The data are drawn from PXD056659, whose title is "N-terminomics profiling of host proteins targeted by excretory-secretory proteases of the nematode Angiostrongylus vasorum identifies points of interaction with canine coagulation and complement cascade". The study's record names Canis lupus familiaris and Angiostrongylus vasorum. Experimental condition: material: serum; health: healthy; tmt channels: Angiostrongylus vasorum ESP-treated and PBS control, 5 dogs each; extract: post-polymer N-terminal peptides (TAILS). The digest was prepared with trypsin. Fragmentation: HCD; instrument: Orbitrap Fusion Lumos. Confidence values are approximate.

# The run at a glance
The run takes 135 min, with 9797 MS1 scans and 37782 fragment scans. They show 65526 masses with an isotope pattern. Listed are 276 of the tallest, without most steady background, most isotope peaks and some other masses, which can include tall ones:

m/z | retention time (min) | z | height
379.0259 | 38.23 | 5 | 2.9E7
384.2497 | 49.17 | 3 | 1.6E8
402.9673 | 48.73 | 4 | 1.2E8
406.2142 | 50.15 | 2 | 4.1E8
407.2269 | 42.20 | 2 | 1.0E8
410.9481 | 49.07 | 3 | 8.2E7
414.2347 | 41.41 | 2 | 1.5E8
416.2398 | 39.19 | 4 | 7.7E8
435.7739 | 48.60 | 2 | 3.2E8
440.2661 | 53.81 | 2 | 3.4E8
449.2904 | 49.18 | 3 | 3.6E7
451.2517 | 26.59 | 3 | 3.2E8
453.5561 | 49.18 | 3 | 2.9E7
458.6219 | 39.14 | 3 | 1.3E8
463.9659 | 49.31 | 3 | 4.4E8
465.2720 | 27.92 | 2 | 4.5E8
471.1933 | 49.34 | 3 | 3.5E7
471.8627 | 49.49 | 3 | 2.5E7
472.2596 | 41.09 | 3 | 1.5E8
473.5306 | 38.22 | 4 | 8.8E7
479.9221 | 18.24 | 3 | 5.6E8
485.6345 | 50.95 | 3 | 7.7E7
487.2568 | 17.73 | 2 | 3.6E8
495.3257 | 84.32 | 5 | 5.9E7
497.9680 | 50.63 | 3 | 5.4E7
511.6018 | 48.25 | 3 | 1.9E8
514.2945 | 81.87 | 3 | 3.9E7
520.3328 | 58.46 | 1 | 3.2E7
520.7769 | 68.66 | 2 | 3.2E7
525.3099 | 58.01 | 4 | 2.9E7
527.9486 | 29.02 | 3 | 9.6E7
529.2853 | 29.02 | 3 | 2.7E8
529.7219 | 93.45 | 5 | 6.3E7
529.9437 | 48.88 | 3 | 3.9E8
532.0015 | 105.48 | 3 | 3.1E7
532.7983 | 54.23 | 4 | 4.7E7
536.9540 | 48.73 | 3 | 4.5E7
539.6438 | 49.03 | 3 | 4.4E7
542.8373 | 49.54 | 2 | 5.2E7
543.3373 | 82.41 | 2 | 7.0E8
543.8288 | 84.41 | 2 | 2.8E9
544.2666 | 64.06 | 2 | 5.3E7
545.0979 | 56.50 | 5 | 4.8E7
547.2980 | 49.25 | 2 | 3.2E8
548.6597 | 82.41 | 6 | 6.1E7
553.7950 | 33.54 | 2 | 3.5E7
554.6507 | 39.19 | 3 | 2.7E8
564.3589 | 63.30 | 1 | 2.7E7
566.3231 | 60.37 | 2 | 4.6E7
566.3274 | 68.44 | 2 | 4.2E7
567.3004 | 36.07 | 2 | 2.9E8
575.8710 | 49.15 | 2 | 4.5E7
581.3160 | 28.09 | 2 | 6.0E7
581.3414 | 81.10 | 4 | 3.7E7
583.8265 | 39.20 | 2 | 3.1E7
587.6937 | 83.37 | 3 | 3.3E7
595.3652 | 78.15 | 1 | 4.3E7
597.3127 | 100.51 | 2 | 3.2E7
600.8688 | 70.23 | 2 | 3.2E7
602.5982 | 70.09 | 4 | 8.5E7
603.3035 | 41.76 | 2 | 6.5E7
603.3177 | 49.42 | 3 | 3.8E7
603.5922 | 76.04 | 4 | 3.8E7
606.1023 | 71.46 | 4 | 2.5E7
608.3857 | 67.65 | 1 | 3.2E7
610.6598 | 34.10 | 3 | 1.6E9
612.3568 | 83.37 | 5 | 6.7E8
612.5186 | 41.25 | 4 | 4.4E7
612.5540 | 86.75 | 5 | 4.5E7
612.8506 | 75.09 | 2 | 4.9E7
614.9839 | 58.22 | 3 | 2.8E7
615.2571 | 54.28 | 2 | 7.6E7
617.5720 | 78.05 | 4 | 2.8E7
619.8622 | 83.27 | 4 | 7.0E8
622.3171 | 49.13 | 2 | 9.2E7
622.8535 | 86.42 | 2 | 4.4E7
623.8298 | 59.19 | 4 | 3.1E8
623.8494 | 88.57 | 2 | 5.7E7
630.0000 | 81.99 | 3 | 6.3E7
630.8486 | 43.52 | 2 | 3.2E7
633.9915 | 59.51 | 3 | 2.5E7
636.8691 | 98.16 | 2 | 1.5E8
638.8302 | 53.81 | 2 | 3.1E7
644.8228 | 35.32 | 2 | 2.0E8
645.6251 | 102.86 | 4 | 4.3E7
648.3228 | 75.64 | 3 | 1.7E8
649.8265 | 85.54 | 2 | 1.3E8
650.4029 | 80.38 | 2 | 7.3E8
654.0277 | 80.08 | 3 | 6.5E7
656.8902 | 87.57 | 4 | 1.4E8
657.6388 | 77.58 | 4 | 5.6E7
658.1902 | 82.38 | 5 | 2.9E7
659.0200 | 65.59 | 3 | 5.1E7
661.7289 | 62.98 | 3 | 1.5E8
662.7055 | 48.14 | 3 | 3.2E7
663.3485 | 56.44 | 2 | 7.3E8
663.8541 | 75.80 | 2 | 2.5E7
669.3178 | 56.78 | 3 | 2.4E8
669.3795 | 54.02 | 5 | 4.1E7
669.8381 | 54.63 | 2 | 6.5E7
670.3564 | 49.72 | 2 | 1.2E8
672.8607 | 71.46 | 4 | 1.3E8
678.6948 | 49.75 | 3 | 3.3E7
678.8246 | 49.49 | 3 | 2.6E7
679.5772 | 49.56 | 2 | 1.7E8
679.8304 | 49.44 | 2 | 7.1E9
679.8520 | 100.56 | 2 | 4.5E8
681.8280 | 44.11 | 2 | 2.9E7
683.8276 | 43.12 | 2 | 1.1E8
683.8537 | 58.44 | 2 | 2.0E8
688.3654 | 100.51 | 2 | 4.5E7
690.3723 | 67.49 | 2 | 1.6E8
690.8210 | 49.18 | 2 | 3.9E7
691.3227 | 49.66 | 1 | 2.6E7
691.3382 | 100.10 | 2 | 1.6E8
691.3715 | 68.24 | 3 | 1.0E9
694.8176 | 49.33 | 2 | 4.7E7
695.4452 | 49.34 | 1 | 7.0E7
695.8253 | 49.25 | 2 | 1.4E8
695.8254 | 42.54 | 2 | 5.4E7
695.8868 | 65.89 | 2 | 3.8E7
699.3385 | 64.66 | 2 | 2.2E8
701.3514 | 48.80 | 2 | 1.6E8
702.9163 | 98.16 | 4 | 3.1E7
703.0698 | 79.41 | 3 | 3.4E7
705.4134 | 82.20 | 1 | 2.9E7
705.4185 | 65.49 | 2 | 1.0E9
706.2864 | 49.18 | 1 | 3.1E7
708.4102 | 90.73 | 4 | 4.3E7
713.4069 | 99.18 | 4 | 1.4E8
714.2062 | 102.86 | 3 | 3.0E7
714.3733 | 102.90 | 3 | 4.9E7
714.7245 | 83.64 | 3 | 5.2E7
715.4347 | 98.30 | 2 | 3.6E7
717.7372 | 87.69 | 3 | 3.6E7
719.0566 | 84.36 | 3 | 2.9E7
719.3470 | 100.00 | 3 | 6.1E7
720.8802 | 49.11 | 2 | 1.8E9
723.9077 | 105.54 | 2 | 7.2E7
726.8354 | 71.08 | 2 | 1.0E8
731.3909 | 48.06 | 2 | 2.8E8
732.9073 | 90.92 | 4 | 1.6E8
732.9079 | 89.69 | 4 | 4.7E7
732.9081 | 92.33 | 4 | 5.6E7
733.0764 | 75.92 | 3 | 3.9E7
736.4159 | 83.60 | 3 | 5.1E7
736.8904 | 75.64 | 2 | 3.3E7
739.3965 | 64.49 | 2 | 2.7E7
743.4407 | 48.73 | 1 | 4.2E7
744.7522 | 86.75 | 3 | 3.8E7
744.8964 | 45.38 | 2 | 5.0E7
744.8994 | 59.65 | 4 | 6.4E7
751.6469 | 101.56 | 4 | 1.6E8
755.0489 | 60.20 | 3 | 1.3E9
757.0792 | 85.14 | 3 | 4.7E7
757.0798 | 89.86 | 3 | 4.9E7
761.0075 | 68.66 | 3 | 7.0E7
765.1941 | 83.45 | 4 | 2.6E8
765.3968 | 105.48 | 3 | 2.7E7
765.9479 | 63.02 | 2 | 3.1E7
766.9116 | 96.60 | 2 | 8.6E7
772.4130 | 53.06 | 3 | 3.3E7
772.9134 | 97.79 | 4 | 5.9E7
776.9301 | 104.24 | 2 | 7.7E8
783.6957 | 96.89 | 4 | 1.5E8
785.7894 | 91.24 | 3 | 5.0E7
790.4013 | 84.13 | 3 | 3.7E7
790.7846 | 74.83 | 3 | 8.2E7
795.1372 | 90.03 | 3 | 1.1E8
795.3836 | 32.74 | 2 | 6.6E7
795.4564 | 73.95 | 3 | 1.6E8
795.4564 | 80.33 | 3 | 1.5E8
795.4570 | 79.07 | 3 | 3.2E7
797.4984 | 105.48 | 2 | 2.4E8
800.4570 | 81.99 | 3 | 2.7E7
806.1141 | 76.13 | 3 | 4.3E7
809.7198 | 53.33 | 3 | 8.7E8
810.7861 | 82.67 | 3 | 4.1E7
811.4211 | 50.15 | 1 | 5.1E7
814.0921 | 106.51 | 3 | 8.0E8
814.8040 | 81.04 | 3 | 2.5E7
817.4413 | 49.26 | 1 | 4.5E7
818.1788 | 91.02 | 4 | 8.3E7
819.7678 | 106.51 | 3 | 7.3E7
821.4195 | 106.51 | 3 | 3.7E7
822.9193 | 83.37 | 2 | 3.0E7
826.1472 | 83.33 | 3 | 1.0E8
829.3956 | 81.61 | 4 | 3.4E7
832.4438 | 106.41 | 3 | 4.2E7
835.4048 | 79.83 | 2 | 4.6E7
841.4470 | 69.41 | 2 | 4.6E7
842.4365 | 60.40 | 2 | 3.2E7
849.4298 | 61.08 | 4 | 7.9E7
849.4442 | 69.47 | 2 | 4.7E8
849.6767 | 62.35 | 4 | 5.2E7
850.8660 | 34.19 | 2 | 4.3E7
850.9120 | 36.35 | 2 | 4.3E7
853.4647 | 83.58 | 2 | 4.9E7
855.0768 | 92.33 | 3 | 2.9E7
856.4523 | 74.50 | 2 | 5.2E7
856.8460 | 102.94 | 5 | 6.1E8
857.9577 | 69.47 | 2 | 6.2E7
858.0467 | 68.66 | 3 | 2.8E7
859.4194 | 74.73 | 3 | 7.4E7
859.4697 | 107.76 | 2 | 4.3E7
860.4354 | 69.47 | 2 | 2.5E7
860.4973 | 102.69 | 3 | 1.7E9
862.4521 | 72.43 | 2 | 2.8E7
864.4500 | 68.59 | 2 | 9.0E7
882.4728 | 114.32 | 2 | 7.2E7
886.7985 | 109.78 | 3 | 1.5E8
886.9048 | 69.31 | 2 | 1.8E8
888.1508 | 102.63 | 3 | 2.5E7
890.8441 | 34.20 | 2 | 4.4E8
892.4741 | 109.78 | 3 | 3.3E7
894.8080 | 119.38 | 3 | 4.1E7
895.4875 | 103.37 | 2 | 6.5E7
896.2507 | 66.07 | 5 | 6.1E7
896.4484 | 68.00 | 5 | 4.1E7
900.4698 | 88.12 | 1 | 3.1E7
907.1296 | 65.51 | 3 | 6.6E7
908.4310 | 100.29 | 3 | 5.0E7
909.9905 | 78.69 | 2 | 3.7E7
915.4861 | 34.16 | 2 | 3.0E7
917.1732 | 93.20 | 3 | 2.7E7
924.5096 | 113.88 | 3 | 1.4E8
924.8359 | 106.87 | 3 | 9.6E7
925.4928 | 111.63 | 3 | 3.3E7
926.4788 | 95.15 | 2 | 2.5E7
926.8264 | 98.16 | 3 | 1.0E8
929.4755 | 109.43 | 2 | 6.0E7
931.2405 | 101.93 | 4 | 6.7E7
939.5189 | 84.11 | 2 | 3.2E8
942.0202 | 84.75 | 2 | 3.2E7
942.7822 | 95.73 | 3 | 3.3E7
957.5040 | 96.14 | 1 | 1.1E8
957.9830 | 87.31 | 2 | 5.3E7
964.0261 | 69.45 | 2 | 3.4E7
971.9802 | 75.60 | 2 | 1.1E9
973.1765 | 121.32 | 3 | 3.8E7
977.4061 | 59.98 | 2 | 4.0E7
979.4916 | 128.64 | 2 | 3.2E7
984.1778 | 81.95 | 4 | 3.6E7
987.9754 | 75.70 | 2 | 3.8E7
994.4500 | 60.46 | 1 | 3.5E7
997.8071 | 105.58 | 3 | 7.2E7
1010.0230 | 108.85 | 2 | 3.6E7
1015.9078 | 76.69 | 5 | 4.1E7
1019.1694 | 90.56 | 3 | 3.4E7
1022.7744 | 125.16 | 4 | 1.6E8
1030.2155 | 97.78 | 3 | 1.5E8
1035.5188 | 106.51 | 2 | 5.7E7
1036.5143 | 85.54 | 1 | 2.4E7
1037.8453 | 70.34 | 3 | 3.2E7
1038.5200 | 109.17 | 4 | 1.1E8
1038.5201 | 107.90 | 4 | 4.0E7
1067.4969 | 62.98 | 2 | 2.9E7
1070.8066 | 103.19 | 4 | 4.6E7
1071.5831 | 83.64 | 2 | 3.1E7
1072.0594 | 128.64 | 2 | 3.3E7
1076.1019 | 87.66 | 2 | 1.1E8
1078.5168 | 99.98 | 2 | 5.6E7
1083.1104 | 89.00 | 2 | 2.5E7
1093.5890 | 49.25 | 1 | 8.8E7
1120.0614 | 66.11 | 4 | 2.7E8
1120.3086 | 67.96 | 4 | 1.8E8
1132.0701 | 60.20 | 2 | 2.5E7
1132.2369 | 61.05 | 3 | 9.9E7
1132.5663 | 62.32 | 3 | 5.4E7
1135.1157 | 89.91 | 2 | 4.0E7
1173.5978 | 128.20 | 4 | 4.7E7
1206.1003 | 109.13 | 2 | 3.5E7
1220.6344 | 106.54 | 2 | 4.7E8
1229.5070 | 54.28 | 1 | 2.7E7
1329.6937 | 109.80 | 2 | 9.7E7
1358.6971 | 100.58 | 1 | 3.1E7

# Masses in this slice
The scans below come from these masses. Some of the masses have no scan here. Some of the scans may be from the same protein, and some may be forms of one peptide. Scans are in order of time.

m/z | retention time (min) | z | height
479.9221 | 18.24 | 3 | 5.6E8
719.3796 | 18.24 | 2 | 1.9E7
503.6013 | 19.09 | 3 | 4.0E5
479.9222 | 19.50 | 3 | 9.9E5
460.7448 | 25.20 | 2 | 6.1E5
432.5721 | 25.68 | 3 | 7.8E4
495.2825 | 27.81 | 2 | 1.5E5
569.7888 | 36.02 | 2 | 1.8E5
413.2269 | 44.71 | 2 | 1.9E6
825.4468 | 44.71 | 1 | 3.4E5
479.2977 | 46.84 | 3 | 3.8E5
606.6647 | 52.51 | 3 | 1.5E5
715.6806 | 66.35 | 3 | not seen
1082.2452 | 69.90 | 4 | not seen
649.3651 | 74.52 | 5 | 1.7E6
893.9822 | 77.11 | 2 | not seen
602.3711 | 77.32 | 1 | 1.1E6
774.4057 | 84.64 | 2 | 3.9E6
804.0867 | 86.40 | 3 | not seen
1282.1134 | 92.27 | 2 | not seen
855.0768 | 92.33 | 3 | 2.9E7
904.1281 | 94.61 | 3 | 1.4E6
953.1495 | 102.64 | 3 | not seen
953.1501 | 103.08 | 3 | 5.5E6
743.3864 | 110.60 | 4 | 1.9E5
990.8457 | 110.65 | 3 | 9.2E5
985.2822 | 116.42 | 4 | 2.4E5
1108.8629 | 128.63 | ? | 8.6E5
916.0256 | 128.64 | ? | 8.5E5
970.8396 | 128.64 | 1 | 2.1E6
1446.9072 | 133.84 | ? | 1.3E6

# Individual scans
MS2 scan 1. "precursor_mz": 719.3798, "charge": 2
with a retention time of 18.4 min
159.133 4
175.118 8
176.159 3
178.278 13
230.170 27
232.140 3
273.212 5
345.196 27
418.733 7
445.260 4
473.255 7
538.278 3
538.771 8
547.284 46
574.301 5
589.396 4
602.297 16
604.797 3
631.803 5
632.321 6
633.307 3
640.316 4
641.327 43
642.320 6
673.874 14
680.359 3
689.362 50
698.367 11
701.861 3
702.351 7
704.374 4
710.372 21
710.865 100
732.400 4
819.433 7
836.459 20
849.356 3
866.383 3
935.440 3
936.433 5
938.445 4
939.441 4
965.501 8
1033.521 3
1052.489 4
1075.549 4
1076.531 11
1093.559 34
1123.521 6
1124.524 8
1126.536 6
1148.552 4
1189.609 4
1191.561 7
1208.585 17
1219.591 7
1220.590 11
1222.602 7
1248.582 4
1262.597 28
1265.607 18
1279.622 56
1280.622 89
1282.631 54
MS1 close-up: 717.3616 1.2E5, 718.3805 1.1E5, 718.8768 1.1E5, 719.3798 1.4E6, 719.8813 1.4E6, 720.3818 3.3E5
Peaks accounted for:
175.12: y1
232.14: y2
589.40: y3
836.46: y5
418.73: y5 2+
965.50: y6
1093.56: y7
547.28: y7 2+
345.20: b1
473.26: b2
602.30: b3
849.36: b5
632.32: b7 2+
732.40: y4-NH3
819.43: y5-NH3
1075.55: y7-H2O
1076.53: y7-NH3
538.28: y7-H2O 2+
538.77: y7-NH3 2+
445.26: a2
574.30: a3
710.37: p-H2O 2+
710.87: p-NH3 2+
230.17: whole tag
Peptide: (+229.16)-DQESC(+57.02)K(+229.16)GR [99%]

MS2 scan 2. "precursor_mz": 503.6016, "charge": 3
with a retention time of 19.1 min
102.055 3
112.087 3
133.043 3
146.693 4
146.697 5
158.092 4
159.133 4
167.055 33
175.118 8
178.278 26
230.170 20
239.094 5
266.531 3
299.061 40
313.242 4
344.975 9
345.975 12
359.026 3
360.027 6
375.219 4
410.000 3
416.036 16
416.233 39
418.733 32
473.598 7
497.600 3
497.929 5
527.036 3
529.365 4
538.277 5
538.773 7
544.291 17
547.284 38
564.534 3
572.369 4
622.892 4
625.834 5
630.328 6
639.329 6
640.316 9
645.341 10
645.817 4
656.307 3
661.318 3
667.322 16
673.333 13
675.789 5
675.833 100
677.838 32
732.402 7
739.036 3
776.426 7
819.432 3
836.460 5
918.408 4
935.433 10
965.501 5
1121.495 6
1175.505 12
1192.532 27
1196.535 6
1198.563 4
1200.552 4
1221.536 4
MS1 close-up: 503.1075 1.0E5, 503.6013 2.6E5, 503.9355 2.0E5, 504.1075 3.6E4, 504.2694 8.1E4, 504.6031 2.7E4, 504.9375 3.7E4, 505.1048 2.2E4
Against scan 1, the neutral mass is about 71.04 Da heavier. The peaks in common include that scan's y1, y5, y5 2+, y6 and y7 2+. Shifted by that mass: that scan's b1 to 416.23 (b2 here), b2 to 544.29 (b3 here), b3 to 673.33 (b4 here).
Peaks accounted for:
175.12: y1
375.22: y4 2+
836.46: y5
418.73: y5 2+
965.50: y6
547.28: y7 2+
416.23: b2
544.29: b3
673.33: b4
639.33: b7 2+
158.09: y1-NH3
572.37: y3-NH3
732.40: y4-NH3
819.43: y5-NH3
538.28: y7-H2O 2+
538.77: y7-NH3 2+
656.31: b4-NH3
630.33: b7-H2O 2+
645.34: a4
497.60: p-H2O 3+
497.93: p-NH3 3+
102.06: immonium E
112.09: immonium R-NH3
133.04: immonium C(cam)
230.17: whole tag
Peptide: (+229.16)-ADQESC(+57.02)K(+229.16)GR [99%]

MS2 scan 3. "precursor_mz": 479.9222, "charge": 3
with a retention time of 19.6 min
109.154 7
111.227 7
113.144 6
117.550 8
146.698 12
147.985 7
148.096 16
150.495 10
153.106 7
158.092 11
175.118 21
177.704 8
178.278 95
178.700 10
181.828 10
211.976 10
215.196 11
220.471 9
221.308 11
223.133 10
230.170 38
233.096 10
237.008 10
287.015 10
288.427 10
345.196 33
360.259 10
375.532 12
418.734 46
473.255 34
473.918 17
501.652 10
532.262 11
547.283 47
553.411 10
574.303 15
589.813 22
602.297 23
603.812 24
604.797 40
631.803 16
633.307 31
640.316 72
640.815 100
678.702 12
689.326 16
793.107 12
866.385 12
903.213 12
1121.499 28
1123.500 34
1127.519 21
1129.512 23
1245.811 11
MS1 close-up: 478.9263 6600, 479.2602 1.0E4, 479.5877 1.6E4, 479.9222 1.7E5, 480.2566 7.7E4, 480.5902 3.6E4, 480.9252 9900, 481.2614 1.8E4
The same neutral mass as scan 1, at another charge. The peaks in common include scan 1's b1, b2, b3, y1, y5 2+ and y7 2+.
Peaks accounted for:
175.12: y1
418.73: y5 2+
547.28: y7 2+
345.20: b1
473.26: b2
602.30: b3
689.33: b4
603.81: b6 2+
158.09: y1-NH3
574.30: a3
473.92: p-H2O 3+
230.17: whole tag
Peptide: (+229.16)-DQESC(+57.02)K(+229.16)GR [99%]

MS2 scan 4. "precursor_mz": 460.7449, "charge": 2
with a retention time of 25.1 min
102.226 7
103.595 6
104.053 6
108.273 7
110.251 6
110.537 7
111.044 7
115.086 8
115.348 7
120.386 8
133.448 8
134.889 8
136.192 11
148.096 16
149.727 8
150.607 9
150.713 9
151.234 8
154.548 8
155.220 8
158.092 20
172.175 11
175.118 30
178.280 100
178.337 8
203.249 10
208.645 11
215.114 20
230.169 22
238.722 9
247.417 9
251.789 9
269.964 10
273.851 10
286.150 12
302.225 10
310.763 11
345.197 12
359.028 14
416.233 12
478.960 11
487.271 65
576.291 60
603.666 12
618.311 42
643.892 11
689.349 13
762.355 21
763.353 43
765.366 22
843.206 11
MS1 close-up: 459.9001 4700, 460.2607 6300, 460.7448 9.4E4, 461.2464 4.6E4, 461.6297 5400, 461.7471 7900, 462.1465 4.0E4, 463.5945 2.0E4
Peaks accounted for:
175.12: y1
576.29: y6
345.20: b1
416.23: b2
487.27: b3
618.31: b4
689.35: b5
158.09: y1-NH3
215.11: y2-NH3
286.15: y3-NH3
104.05: immonium M
230.17: whole tag
Peptide: (+229.16)-DAAMAGR [99%]

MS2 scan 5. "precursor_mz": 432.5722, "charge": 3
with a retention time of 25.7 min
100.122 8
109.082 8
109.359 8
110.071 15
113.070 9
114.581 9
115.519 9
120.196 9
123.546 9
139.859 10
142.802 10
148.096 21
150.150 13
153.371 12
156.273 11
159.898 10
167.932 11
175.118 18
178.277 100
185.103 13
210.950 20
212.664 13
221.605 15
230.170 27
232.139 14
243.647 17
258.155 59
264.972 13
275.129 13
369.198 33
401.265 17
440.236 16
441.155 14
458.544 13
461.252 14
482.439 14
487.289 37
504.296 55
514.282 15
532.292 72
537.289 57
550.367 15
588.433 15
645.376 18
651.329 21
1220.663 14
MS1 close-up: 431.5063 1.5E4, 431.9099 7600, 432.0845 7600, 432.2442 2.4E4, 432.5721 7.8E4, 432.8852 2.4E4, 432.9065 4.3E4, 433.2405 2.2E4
Peaks accounted for:
175.12: y1
232.14: y2
369.20: y3
185.10: y3 2+
440.24: y4
537.29: y5
651.33: y6
532.29: b3
645.38: b4
514.28: b3-H2O
504.30: a3
110.07: immonium H
230.17: whole tag
Peptide: (+229.16)-SNTLNPAHGR [99%]

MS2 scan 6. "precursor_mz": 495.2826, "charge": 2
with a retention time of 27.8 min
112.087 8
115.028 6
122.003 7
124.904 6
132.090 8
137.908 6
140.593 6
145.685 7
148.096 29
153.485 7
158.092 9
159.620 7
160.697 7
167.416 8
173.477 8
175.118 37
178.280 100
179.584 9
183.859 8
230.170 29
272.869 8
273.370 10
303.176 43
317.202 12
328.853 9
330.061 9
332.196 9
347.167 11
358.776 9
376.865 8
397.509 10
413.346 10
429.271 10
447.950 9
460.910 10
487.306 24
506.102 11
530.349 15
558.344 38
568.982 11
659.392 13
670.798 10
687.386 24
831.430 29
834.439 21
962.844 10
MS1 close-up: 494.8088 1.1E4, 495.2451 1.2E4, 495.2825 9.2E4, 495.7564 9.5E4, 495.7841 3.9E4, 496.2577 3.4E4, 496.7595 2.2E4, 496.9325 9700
Peaks accounted for:
175.12: y1
303.18: y2
317.20: b1
487.31: b3
558.34: b4
687.39: b5
158.09: y1-NH3
530.35: a4
659.39: a5
112.09: immonium R-NH3
230.17: whole tag
Peptide: (+229.16)-SLGAEQR [95%]

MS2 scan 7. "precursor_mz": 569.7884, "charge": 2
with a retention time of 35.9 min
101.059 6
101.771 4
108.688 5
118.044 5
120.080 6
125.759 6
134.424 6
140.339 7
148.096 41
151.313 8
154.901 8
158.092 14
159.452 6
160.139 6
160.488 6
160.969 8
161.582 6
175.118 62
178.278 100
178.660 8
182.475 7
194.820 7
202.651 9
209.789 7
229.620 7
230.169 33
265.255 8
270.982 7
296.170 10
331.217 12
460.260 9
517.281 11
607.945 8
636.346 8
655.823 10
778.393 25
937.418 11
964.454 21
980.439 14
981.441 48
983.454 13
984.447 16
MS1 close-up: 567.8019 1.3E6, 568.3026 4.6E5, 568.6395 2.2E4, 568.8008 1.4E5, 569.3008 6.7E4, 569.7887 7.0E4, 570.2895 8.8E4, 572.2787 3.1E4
Peaks accounted for:
175.12: y1
331.22: b1
460.26: b2
517.28: b3
778.39: b5
964.45: b7
158.09: y1-NH3
120.08: immonium F
230.17: whole tag
Peptide: (+229.16)-TEGFNADR [98%]

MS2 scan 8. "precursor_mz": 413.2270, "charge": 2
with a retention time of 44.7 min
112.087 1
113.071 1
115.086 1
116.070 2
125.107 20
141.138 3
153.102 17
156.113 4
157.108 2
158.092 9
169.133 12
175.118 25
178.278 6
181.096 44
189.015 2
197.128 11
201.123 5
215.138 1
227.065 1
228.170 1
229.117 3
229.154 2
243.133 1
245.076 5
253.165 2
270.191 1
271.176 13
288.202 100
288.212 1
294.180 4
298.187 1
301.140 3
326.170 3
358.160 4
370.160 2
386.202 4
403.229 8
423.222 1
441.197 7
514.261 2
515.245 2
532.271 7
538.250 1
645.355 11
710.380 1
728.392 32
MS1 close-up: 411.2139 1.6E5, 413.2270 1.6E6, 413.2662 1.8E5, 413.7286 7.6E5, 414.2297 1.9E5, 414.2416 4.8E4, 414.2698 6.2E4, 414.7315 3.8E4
Peaks accounted for:
175.12: y1
288.20: y2
245.08: b2
441.20: b4
538.25: b5
157.11: y1-H2O
158.09: y1-NH3
270.19: y2-H2O
271.18: y2-NH3
227.07: b2-H2O
169.13: PV-CO internal
197.13: PV internal
294.18: PVP internal
112.09: immonium R-NH3
Peptide: EDPVPLR [90%]

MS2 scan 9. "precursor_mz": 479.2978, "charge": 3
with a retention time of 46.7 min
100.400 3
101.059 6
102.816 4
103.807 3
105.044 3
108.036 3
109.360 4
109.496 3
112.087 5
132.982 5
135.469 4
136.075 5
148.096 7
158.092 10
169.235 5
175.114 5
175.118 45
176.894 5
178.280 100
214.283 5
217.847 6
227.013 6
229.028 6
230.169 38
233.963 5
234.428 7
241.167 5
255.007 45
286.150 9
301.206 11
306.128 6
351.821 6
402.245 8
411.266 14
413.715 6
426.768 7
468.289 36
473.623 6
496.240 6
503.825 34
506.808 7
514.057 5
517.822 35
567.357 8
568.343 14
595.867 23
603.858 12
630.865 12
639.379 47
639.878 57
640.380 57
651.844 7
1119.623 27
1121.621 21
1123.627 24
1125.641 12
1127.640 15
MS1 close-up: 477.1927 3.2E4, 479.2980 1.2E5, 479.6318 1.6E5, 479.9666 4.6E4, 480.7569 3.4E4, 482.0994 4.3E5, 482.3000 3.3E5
Peaks accounted for:
175.12: y1
402.25: y4
568.34: y8 2+
301.21: b1
411.27: b3 2+
468.29: b4 2+
517.82: b5 2+
567.36: b6 2+
595.87: b7 2+
158.09: y1-NH3
286.15: y3-NH3
473.62: p-NH3 3+
112.09: immonium R-NH3
136.08: immonium Y
230.17: whole tag
Peptide: (+229.16)-AYK(+229.16)NVVGAR [99%]

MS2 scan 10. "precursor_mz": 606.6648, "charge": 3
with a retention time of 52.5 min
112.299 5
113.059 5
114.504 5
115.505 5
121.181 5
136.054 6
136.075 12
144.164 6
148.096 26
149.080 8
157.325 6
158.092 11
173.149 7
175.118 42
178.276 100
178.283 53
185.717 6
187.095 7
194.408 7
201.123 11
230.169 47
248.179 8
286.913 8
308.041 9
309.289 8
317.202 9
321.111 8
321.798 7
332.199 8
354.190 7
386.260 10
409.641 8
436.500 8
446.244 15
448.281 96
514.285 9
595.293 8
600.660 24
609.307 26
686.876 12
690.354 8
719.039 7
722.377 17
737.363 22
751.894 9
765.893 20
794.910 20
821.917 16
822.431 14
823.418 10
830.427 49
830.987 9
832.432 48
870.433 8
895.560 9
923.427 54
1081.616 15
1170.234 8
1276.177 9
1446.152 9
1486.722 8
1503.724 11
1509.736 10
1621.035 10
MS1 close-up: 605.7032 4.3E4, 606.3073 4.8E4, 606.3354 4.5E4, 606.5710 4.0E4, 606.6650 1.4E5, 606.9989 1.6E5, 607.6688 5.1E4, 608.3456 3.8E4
Peaks accounted for:
175.12: y1
895.56: y5
448.28: y5 2+
1081.62: y7
686.88: y9 2+
317.20: b1
446.24: b2
609.31: b3
737.36: b4
923.43: b6
722.38: b8 2+
765.89: b9 2+
822.43: b10 2+
158.09: y1-NH3
600.66: p-H2O 3+
136.08: immonium Y
230.17: whole tag
Peptide: (+229.16)-SEYQADYK(+229.16)SLR [99%]

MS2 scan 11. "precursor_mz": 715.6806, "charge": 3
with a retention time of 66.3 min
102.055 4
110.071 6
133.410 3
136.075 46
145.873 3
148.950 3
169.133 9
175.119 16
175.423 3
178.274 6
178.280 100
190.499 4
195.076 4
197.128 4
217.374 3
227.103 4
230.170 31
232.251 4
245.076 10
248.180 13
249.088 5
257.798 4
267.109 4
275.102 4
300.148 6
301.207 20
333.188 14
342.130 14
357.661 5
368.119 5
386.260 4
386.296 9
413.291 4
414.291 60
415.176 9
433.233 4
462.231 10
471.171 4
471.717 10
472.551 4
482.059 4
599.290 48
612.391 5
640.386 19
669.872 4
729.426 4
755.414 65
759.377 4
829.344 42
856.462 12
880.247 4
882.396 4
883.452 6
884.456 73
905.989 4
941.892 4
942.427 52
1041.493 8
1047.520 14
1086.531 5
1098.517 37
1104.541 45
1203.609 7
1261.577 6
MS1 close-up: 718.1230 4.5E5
Peaks accounted for:
175.12: y1
333.19: y3
462.23: y4
599.29: y5
300.15: y5 2+
357.66: y6 2+
829.34: y7
415.18: y7 2+
942.43: y8
471.72: y8 2+
1041.49: y9
1098.52: y10
1261.58: y11
301.21: b1
414.29: b2
640.39: b4
755.41: b5
884.46: b6
1047.52: b7
1104.54: b8
1203.61: b9
1086.53: b8-H2O
386.30: a2
612.39: a4
856.46: a6
227.10: PE internal
245.08: ED internal
267.11: HE internal
342.13: PED internal
368.12: DDH internal
471.17: PEDE internal
102.06: immonium E
110.07: immonium H
136.08: immonium Y
230.17: whole tag
Peptide: (+229.16)-ALPEDEYGVIDDHEGTR [99%]

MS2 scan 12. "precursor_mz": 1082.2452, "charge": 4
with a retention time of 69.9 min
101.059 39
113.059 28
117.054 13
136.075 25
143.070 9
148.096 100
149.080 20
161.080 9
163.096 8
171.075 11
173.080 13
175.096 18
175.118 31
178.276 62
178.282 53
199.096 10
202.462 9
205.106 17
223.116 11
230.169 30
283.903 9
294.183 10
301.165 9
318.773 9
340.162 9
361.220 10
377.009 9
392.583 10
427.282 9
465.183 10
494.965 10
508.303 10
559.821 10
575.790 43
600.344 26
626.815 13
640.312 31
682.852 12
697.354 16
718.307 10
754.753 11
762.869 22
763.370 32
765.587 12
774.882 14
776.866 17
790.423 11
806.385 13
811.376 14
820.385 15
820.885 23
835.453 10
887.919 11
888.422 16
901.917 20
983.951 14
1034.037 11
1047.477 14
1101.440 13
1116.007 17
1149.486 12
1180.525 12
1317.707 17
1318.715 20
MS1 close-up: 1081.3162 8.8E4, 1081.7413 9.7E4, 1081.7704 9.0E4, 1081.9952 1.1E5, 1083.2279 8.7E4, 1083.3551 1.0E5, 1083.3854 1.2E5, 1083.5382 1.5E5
Peaks accounted for:
175.12: y1
600.34: y5
1317.71: y9
790.42: y11 2+
1116.01: y16 2+
575.79: b5 2+
640.31: b6 2+
776.87: b8 2+
820.39: b9 2+
901.92: b10 2+
1047.48: b12 2+
811.38: b9-H2O 2+
136.08: immonium Y
230.17: whole tag
820.89: b9 2+ 13C
1318.72: y9 13C
Peptide: (+229.16)-K(+229.16)C(+57.02)QC(+57.02)DELC(+57.02)SYYQSC(+57.02)C(+57.02)EDYVAEC(+57.02)K(+229.16)PQVTR selected as M+2 [90%]

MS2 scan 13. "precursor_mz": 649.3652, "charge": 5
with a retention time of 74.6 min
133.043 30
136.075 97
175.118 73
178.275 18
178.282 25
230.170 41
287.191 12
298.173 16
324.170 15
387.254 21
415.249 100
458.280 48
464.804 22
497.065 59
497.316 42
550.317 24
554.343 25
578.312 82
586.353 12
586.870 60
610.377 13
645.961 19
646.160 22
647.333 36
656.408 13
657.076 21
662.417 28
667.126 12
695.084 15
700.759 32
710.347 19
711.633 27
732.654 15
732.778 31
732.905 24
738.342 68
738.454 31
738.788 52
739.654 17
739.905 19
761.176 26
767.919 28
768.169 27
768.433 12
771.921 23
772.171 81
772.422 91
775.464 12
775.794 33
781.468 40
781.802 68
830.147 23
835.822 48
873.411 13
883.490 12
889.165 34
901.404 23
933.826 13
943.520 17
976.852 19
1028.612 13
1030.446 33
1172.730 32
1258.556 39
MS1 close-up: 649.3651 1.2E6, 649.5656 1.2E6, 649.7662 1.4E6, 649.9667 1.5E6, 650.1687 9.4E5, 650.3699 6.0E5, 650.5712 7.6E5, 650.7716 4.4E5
Peaks accounted for:
175.12: y1
1172.73: y8
586.87: y8 2+
662.42: y13 3+
700.76: y14 3+
738.45: y15 3+
781.47: y16 3+
835.82: y17 3+
889.17: y18 3+
943.52: y19 3+
287.19: b1
415.25: b2
578.31: b3
738.34: b4
901.40: b5
1030.45: b6
1258.56: b8
656.41: y9-NH3 2+
387.25: a2
550.32: a3
710.35: a4
873.41: a5
645.96: p-NH3 5+
133.04: immonium C(cam)
136.08: immonium Y
230.17: whole tag
646.16: p-NH3 5+ 13C
738.79: y15 3+ 13C
781.80: y16 3+ 13C
Peptide: (+229.16)-GQYC(+57.02)YELDEK(+229.16)AVRPGYPK(+229.16)LIR [99%]

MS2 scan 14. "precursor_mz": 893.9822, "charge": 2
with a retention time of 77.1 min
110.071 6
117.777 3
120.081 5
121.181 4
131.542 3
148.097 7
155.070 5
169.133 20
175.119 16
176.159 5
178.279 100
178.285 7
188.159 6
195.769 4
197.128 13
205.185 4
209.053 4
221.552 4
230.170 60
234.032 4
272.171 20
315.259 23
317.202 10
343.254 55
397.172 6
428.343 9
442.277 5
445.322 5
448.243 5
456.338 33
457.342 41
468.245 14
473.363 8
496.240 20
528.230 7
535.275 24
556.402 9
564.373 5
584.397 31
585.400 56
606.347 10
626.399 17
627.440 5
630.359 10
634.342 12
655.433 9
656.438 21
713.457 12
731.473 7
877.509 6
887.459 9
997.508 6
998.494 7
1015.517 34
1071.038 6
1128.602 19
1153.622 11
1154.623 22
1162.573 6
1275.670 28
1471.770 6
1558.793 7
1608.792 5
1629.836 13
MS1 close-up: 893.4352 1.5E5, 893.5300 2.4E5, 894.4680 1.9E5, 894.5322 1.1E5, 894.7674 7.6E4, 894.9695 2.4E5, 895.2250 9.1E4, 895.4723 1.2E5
Peaks accounted for:
175.12: y1
442.28: y4
626.40: y6
1153.62: y11
317.20: b1
448.24: b2
535.28: b3
634.34: b4
606.35: a4
230.17: whole tag
Peptide: (+229.16)-SMSVPVESDIAPVAR [80%]

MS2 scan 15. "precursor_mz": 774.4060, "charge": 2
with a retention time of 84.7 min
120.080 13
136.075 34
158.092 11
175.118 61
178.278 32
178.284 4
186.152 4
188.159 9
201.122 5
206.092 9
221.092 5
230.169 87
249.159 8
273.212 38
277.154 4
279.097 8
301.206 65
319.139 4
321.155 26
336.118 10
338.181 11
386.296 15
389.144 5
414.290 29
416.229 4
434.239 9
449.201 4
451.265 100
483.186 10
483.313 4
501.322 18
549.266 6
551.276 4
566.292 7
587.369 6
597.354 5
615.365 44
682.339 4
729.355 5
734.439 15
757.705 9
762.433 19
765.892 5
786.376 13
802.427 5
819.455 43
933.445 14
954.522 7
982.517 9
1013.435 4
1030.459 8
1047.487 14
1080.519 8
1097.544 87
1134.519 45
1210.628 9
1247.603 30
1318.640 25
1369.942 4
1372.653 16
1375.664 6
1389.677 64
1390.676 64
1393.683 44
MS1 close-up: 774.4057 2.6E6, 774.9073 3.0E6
Peaks accounted for:
175.12: y1
338.18: y2
451.27: y3
566.29: y4
729.36: y5
786.38: y6
933.45: y7
1047.49: y8
1134.52: y9
1247.60: y10
301.21: b1
414.29: b2
501.32: b3
615.37: b4
762.43: b5
819.46: b6
982.52: b7
1097.54: b8
1210.63: b9
158.09: y1-NH3
321.16: y2-NH3
434.24: y3-NH3
549.27: y4-NH3
1030.46: y8-NH3
483.31: b3-H2O
597.35: b4-H2O
802.43: b6-NH3
1080.52: b8-NH3
273.21: a1
386.30: a2
587.37: a4
734.44: a5
954.52: a7
765.89: p-NH3 2+
201.12: IS internal
221.09: GY internal
249.16: LY-CO internal
277.15: LY internal
279.10: YD internal
319.14: NFG internal
336.12: GYD internal
449.20: GYDL internal
483.19: FGYD internal
120.08: immonium F
136.08: immonium Y
230.17: whole tag
Peptide: (+229.16)-AISNFGYDLYR [99%]

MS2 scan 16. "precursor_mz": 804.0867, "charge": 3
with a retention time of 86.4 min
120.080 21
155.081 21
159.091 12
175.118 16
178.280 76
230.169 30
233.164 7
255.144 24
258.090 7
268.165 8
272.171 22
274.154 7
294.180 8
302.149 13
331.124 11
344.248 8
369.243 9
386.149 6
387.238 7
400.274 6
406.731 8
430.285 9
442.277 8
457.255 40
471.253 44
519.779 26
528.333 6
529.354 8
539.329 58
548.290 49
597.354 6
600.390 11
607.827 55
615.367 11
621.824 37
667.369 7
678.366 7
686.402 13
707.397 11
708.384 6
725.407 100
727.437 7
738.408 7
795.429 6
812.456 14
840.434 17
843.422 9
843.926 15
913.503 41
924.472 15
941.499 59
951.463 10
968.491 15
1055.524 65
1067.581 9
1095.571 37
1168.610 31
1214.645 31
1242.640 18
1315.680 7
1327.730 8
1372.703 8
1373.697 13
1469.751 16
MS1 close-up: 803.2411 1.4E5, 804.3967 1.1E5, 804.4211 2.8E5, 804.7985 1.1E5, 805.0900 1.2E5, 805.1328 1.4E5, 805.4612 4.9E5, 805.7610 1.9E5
Peaks accounted for:
175.12: y1
272.17: y2
442.28: y4
539.33: y5
725.41: y6
840.43: y7
968.49: y8
1055.52: y9
1168.61: y10
1315.68: y11
1372.70: y12
1469.75: y13
812.46: b7
406.73: b7 2+
941.50: b8
471.25: b8 2+
519.78: b9 2+
1095.57: b10
548.29: b10 2+
1242.64: b11
621.82: b11 2+
678.37: b12 2+
843.42: b15 2+
255.14: y2-NH3
708.38: y6-NH3
951.46: y8-NH3
667.37: b5-NH3
738.41: b6-NH3
795.43: b7-NH3
924.47: b8-NH3
913.50: a8
1067.58: a10
1214.65: a11
155.08: PG internal
268.17: PGL internal
302.15: PGF internal
331.12: SQD internal
120.08: immonium F
159.09: immonium W
230.17: whole tag
843.93: b15 2+ 13C
1373.70: y12 13C
Peptide: (+229.16)-RPSGGAGEPGFISQDWPGLPR [99%]

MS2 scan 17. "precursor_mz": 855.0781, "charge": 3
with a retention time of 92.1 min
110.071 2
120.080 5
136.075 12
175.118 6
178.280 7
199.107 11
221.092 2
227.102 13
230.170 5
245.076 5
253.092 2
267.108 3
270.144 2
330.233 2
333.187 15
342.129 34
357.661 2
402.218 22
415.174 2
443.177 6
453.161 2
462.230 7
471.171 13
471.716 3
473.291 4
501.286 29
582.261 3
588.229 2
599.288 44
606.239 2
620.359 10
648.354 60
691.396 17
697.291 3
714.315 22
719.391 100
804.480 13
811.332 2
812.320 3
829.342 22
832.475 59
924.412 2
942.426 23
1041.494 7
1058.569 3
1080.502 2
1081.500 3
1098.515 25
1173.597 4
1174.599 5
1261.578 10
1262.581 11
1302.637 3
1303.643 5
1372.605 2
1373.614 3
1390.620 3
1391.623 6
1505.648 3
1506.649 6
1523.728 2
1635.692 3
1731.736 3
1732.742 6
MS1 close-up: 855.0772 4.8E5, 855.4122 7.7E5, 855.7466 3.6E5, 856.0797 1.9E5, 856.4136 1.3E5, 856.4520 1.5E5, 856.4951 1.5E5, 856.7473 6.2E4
Against scan 11, the neutral mass is about 418.19 Da heavier. The peaks in common include that scan's y6 2+, y7, y7 2+, y8, y8 2+, y9, y10 and y11. Moved by the same mass: that scan's b1 to 719.39 (b5 here), b2 to 832.48 (b6 here), b4 to 1058.57 (b8 here), b5 to 1173.60 (b9 here), b6 to 1302.64 (b10 here).
Peaks accounted for:
175.12: y1
333.19: y3
462.23: y4
599.29: y5
714.32: y6
357.66: y6 2+
829.34: y7
415.17: y7 2+
942.43: y8
471.72: y8 2+
1041.49: y9
1098.52: y10
1261.58: y11
1390.62: y12
1505.65: y13
1731.74: y15
1081.50: y19 2+
402.22: b2
501.29: b3
648.35: b4
719.39: b5
832.48: b6
1058.57: b8
1173.60: b9
1302.64: b10
582.26: y5-NH3
697.29: y6-NH3
811.33: y7-H2O
812.32: y7-NH3
924.41: y8-H2O
1080.50: y10-H2O
1372.61: y12-H2O
473.29: a3
620.36: a4
691.40: a5
804.48: a6
199.11: PE-CO internal
221.09: YG internal
227.10: PE internal
245.08: ED internal
253.09: DH internal
267.11: HE internal
342.13: PED internal
471.17: PEDE internal
110.07: immonium H
120.08: immonium F
136.08: immonium Y
230.17: whole tag
1174.60: b9 13C
1262.58: y11 13C
1303.64: b10 13C
1373.61: y12-H2O 13C
Peptide: (+229.16)-GDVFALPEDEYGVIDDHEGTR [99%]

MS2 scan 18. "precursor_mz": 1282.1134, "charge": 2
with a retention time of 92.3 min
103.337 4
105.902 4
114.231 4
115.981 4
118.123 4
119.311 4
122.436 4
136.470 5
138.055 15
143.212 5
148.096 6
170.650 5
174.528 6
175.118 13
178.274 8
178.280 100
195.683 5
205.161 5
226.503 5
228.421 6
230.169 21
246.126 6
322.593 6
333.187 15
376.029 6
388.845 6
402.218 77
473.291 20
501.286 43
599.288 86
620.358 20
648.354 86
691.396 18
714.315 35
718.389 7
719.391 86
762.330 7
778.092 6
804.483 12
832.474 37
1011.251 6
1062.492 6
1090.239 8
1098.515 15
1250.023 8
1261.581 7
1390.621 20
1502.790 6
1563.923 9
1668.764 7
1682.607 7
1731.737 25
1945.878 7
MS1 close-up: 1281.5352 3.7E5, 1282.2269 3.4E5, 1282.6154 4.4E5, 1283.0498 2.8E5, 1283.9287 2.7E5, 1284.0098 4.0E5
The same neutral mass as scan 17, in a different charge state and at about the same time. Shared peaks include that scan's y1, y3, y5, y6, y10, y11, y12 and y15.
Peaks accounted for:
175.12: y1
333.19: y3
599.29: y5
714.32: y6
1098.52: y10
1261.58: y11
1390.62: y12
1731.74: y15
402.22: b2
501.29: b3
648.35: b4
719.39: b5
832.47: b6
473.29: a3
620.36: a4
691.40: a5
804.48: a6
230.17: whole tag
Peptide: (+229.16)-GDVFALPEDEYGVIDDHEGTR [99%]

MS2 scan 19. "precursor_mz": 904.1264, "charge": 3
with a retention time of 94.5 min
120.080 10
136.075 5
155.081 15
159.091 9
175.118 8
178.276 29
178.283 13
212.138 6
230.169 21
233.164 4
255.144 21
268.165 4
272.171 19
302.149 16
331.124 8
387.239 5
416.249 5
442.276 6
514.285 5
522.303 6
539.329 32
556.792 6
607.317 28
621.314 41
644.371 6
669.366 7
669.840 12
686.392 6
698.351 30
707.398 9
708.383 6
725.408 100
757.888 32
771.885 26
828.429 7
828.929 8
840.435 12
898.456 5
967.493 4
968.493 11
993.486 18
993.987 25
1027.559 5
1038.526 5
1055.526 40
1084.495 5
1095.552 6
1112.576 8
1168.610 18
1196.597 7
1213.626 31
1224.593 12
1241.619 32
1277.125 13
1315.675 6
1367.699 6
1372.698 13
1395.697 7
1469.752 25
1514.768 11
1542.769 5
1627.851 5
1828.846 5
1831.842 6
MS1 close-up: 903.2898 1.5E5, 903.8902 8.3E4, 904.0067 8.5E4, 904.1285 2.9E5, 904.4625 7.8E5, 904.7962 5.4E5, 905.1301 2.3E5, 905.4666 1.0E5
Compared with scan 16, the neutral mass is about 300.12 Da heavier. The peaks in common include scan 16's y6, y7, y8, y9, y10, y11, y12 and y13. Shifted by that mass, divided by the ion's charge: scan 16's b7 to 1112.58 (b9 here), b7 2+ to 556.79 (b9 2+ here), b8 to 1241.62 (b10 here), b8 2+ to 621.31 (b10 2+ here), b9 2+ to 669.84 (b11 2+ here).
Peaks accounted for:
175.12: y1
272.17: y2
442.28: y4
539.33: y5
725.41: y6
840.44: y7
968.49: y8
1055.53: y9
1168.61: y10
1315.68: y11
1372.70: y12
1469.75: y13
416.25: b1
686.39: b3
1112.58: b9
556.79: b9 2+
1241.62: b10
621.31: b10 2+
669.84: b11 2+
1395.70: b12
698.35: b12 2+
1542.77: b13
771.89: b13 2+
828.43: b14 2+
993.49: b17 2+
255.14: y2-NH3
522.30: y5-NH3
708.38: y6-NH3
669.37: b3-NH3
967.49: b7-NH3
1038.53: b8-NH3
1095.55: b9-NH3
1224.59: b10-NH3
1213.63: a10
1367.70: a12
1514.77: a13
898.46: p-NH3 3+
155.08: PG internal
268.17: PGL internal
302.15: PGF internal
331.12: SQD internal
120.08: immonium F
159.09: immonium W
230.17: whole tag
828.93: b14 2+ 13C
993.99: b17 2+ 13C
Peptide: (+229.16)-WNRPSGGAGEPGFISQDWPGLPR [99%]

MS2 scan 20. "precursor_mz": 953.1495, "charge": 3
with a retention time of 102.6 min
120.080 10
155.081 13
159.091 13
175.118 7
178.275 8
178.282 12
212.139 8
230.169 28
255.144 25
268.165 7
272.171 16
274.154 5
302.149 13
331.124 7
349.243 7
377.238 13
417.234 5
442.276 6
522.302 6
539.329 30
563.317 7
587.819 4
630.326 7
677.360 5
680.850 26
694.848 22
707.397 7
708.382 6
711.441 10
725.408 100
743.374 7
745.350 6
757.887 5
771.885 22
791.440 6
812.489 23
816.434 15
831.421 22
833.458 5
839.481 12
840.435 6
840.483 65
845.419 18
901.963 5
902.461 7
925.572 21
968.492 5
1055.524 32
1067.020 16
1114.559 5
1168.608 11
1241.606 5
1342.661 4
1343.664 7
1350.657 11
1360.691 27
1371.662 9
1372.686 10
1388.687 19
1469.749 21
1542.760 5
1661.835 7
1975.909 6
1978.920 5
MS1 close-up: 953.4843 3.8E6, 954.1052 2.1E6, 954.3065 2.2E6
Relative to scan 19, the neutral mass is about 147.07 Da heavier. The peaks in common include scan 19's y5, y6, y7, y8, y9, y10, y12 and y13. Shifted by that mass, divided by the ion's charge: that scan's b1 to 563.32 (b2 here), b3 to 833.46 (b4 here), b9 2+ to 630.33 (b10 2+ here), b10 to 1388.69 (b11 here), b10 2+ to 694.85 (b11 2+ here).
Peaks accounted for:
175.12: y1
272.17: y2
442.28: y4
539.33: y5
725.41: y6
840.44: y7
968.49: y8
1055.52: y9
1168.61: y10
1372.69: y12
1469.75: y13
377.24: b1
563.32: b2
677.36: b3
833.46: b4
417.23: b4 2+
630.33: b10 2+
1388.69: b11
694.85: b11 2+
743.37: b12 2+
1542.76: b13
771.89: b13 2+
845.42: b14 2+
901.96: b15 2+
1067.02: b18 2+
255.14: y2-NH3
522.30: y5-NH3
708.38: y6-NH3
816.43: b4-NH3
1114.56: b8-NH3
1371.66: b11-NH3
349.24: a1
1360.69: a11
155.08: PG internal
268.17: PGL internal
302.15: PGF internal
331.12: SQD internal
120.08: immonium F
159.09: immonium W
230.17: whole tag
902.46: b15 2+ 13C
Peptide: (+229.16)-FWNRPSGGAGEPGFISQDWPGLPR [99%]

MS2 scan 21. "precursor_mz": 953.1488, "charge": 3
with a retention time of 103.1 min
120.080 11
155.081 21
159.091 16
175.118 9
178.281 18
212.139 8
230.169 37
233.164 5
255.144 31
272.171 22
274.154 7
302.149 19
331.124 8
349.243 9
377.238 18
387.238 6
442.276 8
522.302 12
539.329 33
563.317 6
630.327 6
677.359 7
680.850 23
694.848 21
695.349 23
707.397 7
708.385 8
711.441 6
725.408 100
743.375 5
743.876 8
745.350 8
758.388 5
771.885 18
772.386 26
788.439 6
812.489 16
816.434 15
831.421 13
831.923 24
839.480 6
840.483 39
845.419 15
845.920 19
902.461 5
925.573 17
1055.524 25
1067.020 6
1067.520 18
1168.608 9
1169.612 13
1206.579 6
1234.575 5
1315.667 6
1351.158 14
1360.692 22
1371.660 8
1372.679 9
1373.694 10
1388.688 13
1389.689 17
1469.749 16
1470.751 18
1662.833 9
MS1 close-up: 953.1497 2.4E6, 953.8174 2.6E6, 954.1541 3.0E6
The same precursor as scan 20 and at about the same time. Shared peaks include that scan's y1, y2, y4, y5, y6, y9, y10 and y13.
Peaks accounted for:
175.12: y1
272.17: y2
442.28: y4
539.33: y5
725.41: y6
1055.52: y9
1168.61: y10
1315.67: y11
1469.75: y13
377.24: b1
563.32: b2
677.36: b3
630.33: b10 2+
1388.69: b11
694.85: b11 2+
743.38: b12 2+
771.89: b13 2+
845.42: b14 2+
1067.02: b18 2+
255.14: y2-NH3
522.30: y5-NH3
708.39: y6-NH3
816.43: b4-NH3
1371.66: b11-NH3
349.24: a1
1360.69: a11
155.08: PG internal
302.15: PGF internal
331.12: SQD internal
120.08: immonium F
159.09: immonium W
230.17: whole tag
695.35: b11 2+ 13C
743.88: b12 2+ 13C
772.39: b13 2+ 13C
845.92: b14 2+ 13C
1389.69: b11 13C
1470.75: y13 13C
Peptide: (+229.16)-FWNRPSGGAGEPGFISQDWPGLPR [99%]

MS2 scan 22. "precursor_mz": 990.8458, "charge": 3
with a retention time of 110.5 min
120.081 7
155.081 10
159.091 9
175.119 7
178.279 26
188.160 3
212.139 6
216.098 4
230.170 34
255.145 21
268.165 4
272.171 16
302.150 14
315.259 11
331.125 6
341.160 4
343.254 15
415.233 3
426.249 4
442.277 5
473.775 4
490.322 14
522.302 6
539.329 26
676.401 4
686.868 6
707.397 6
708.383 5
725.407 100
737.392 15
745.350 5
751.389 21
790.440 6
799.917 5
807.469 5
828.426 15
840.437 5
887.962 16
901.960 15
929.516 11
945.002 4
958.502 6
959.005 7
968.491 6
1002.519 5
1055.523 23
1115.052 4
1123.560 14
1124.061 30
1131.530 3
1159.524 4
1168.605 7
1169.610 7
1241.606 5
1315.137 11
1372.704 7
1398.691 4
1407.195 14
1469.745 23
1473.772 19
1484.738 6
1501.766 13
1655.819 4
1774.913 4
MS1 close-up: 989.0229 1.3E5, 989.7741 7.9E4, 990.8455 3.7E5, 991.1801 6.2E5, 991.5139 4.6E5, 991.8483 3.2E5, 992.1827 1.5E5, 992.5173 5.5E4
Compared with scan 20, the neutral mass is about 113.09 Da heavier. Recurring here: scan 20's y5, y6, y7, y8, y9, y10, y12 and y13. Moved by the same mass, divided by the ion's charge: that scan's b1 to 490.32 (b2 here), b2 to 676.40 (b3 here), b3 to 790.44 (b4 here), b4 2+ to 473.78 (b5 2+ here), b10 2+ to 686.87 (b11 2+ here).
Peaks accounted for:
175.12: y1
272.17: y2
442.28: y4
539.33: y5
725.41: y6
840.44: y7
968.49: y8
1055.52: y9
1168.61: y10
1372.70: y12
1469.75: y13
343.25: b1
490.32: b2
676.40: b3
790.44: b4
473.78: b5 2+
522.30: b6 2+
686.87: b11 2+
1501.77: b12
751.39: b12 2+
799.92: b13 2+
828.43: b14 2+
901.96: b15 2+
958.50: b16 2+
1123.56: b19 2+
255.15: y2-NH3
708.38: y6-NH3
929.52: b5-NH3
1484.74: b12-NH3
1115.05: b19-NH3 2+
315.26: a1
1473.77: a12
155.08: PG internal
216.10: SQ internal
268.17: PGL internal
302.15: PGF internal
331.13: SQD internal
341.16: WPG internal
415.23: PGFI internal
120.08: immonium F
159.09: immonium W
230.17: whole tag
959.01: b16 2+ 13C
1124.06: b19 2+ 13C
1169.61: y10 13C
Peptide: (+229.16)-LFWNRPSGGAGEPGFISQDWPGLPR [99%]

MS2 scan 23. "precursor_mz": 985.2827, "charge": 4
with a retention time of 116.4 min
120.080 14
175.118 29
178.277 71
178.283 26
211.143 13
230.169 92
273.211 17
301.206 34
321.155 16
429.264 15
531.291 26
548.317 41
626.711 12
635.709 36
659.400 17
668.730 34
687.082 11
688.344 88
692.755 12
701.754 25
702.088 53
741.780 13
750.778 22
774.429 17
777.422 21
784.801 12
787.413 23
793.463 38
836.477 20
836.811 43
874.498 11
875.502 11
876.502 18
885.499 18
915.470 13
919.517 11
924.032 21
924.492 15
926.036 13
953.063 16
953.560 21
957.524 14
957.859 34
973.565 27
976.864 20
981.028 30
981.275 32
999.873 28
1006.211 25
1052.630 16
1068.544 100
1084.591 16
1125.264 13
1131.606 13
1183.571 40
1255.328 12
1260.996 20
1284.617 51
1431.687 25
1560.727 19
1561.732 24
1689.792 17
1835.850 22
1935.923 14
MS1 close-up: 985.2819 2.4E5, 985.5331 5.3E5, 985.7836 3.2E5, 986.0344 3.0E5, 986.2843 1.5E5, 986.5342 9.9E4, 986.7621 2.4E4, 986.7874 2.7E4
Peaks accounted for:
175.12: y1
548.32: y4
777.42: y6
924.49: y7
1068.54: y9
1183.57: y10
1284.62: y11
1431.69: y12
1560.73: y13
1835.85: y15
301.21: b1
429.26: b2
688.34: b5
787.41: b6
915.47: b7
774.43: b10 2+
953.06: b11 2+
635.71: b11 3+
668.73: b12 3+
701.75: b13 3+
750.78: b14 3+
793.46: b15 3+
836.48: b16 3+
885.50: b17 3+
957.52: b19 3+
1255.33: b27 3+
321.16: y2-NH3
531.29: y4-NH3
273.21: a1
981.03: p-NH3 4+
211.14: PL internal
120.08: immonium F
230.17: whole tag
702.09: b13 3+ 13C
836.81: b16 3+ 13C
953.56: b11 2+ 13C
957.86: b19 3+ 13C
981.28: p-NH3 4+ 13C
1561.73: y13 13C
Peptide: (+229.16)-AQSGDVQQFK(+229.16)K(+229.16)VVFQEFTDGSFTQPLYR [99%]

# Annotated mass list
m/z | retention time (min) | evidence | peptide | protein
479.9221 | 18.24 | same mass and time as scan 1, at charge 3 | (+229.16)-DQESC(+57.02)K(+229.16)GR | VTN
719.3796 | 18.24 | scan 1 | (+229.16)-DQESC(+57.02)K(+229.16)GR | VTN
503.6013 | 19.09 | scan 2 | (+229.16)-ADQESC(+57.02)K(+229.16)GR | VTN
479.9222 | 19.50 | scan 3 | (+229.16)-DQESC(+57.02)K(+229.16)GR | VTN
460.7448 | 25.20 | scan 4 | (+229.16)-DAAMAGR | VTN
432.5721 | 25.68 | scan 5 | (+229.16)-SNTLNPAHGR | F8
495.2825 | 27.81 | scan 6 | (+229.16)-SLGAEQR | SERPINF1
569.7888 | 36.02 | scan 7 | (+229.16)-TEGFNADR | VTN
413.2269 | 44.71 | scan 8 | EDPVPLR | F8
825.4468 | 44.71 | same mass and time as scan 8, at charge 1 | EDPVPLR | F8
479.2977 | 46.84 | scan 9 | (+229.16)-AYK(+229.16)NVVGAR | Tyrosine 3-monooxygenase/tryptophan 5-monooxygenase activation protein beta (A0A8C0TQ57)
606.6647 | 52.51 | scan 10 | (+229.16)-SEYQADYK(+229.16)SLR | APOB
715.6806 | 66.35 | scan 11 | (+229.16)-ALPEDEYGVIDDHEGTR | VTN
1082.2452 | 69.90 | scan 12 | (+229.16)-K(+229.16)C(+57.02)QC(+57.02)DELC(+57.02)SYYQSC(+57.02)C(+57.02)EDYVAEC(+57.02)K(+229.16)PQVTR selected as M+2 | VTN
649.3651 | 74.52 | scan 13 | (+229.16)-GQYC(+57.02)YELDEK(+229.16)AVRPGYPK(+229.16)LIR | VTN
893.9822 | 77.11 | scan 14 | (+229.16)-SMSVPVESDIAPVAR (uncertain) | A2M, if the peptide is right
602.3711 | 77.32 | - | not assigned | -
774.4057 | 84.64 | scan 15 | (+229.16)-AISNFGYDLYR | SERPINF1
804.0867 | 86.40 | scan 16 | (+229.16)-RPSGGAGEPGFISQDWPGLPR | VTN
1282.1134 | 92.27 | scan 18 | (+229.16)-GDVFALPEDEYGVIDDHEGTR | VTN
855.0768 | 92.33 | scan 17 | (+229.16)-GDVFALPEDEYGVIDDHEGTR | VTN
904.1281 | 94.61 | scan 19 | (+229.16)-WNRPSGGAGEPGFISQDWPGLPR | VTN
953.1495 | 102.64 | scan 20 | (+229.16)-FWNRPSGGAGEPGFISQDWPGLPR | VTN
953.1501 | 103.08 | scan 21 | (+229.16)-FWNRPSGGAGEPGFISQDWPGLPR | VTN
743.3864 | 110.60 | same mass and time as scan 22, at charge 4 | (+229.16)-LFWNRPSGGAGEPGFISQDWPGLPR | VTN
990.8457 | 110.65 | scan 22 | (+229.16)-LFWNRPSGGAGEPGFISQDWPGLPR | VTN
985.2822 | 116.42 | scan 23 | (+229.16)-AQSGDVQQFK(+229.16)K(+229.16)VVFQEFTDGSFTQPLYR | F8
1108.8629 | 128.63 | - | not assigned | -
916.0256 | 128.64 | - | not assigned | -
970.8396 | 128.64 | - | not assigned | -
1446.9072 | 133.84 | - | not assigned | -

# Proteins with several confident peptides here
- Scans 1, 2, 3, 4, 7, 11, 12, 13, 16, 17, 18, 19, 20, 21 and 22: 12 peptides of Vitronectin (VTN, A0A8C0T6T8, Canis lupus). These scans cover residues 19-27, 29-85, 170-190, 313-337 and 340-346 of its 470 residues.
- Scans 5, 8 and 23: 3 peptides of Coagulation factor VIII (F8, O18806, Canis lupus). These scans cover residues 1096-1102, 1733-1760 and 1871-1880 of its 2343 residues.
- Scans 6 and 15: 2 peptides of Serpin family F member 1 (SERPINF1, A0A8C0PWC9, Canis lupus). These scans cover residues 57-67 and 93-99 of its 418 residues.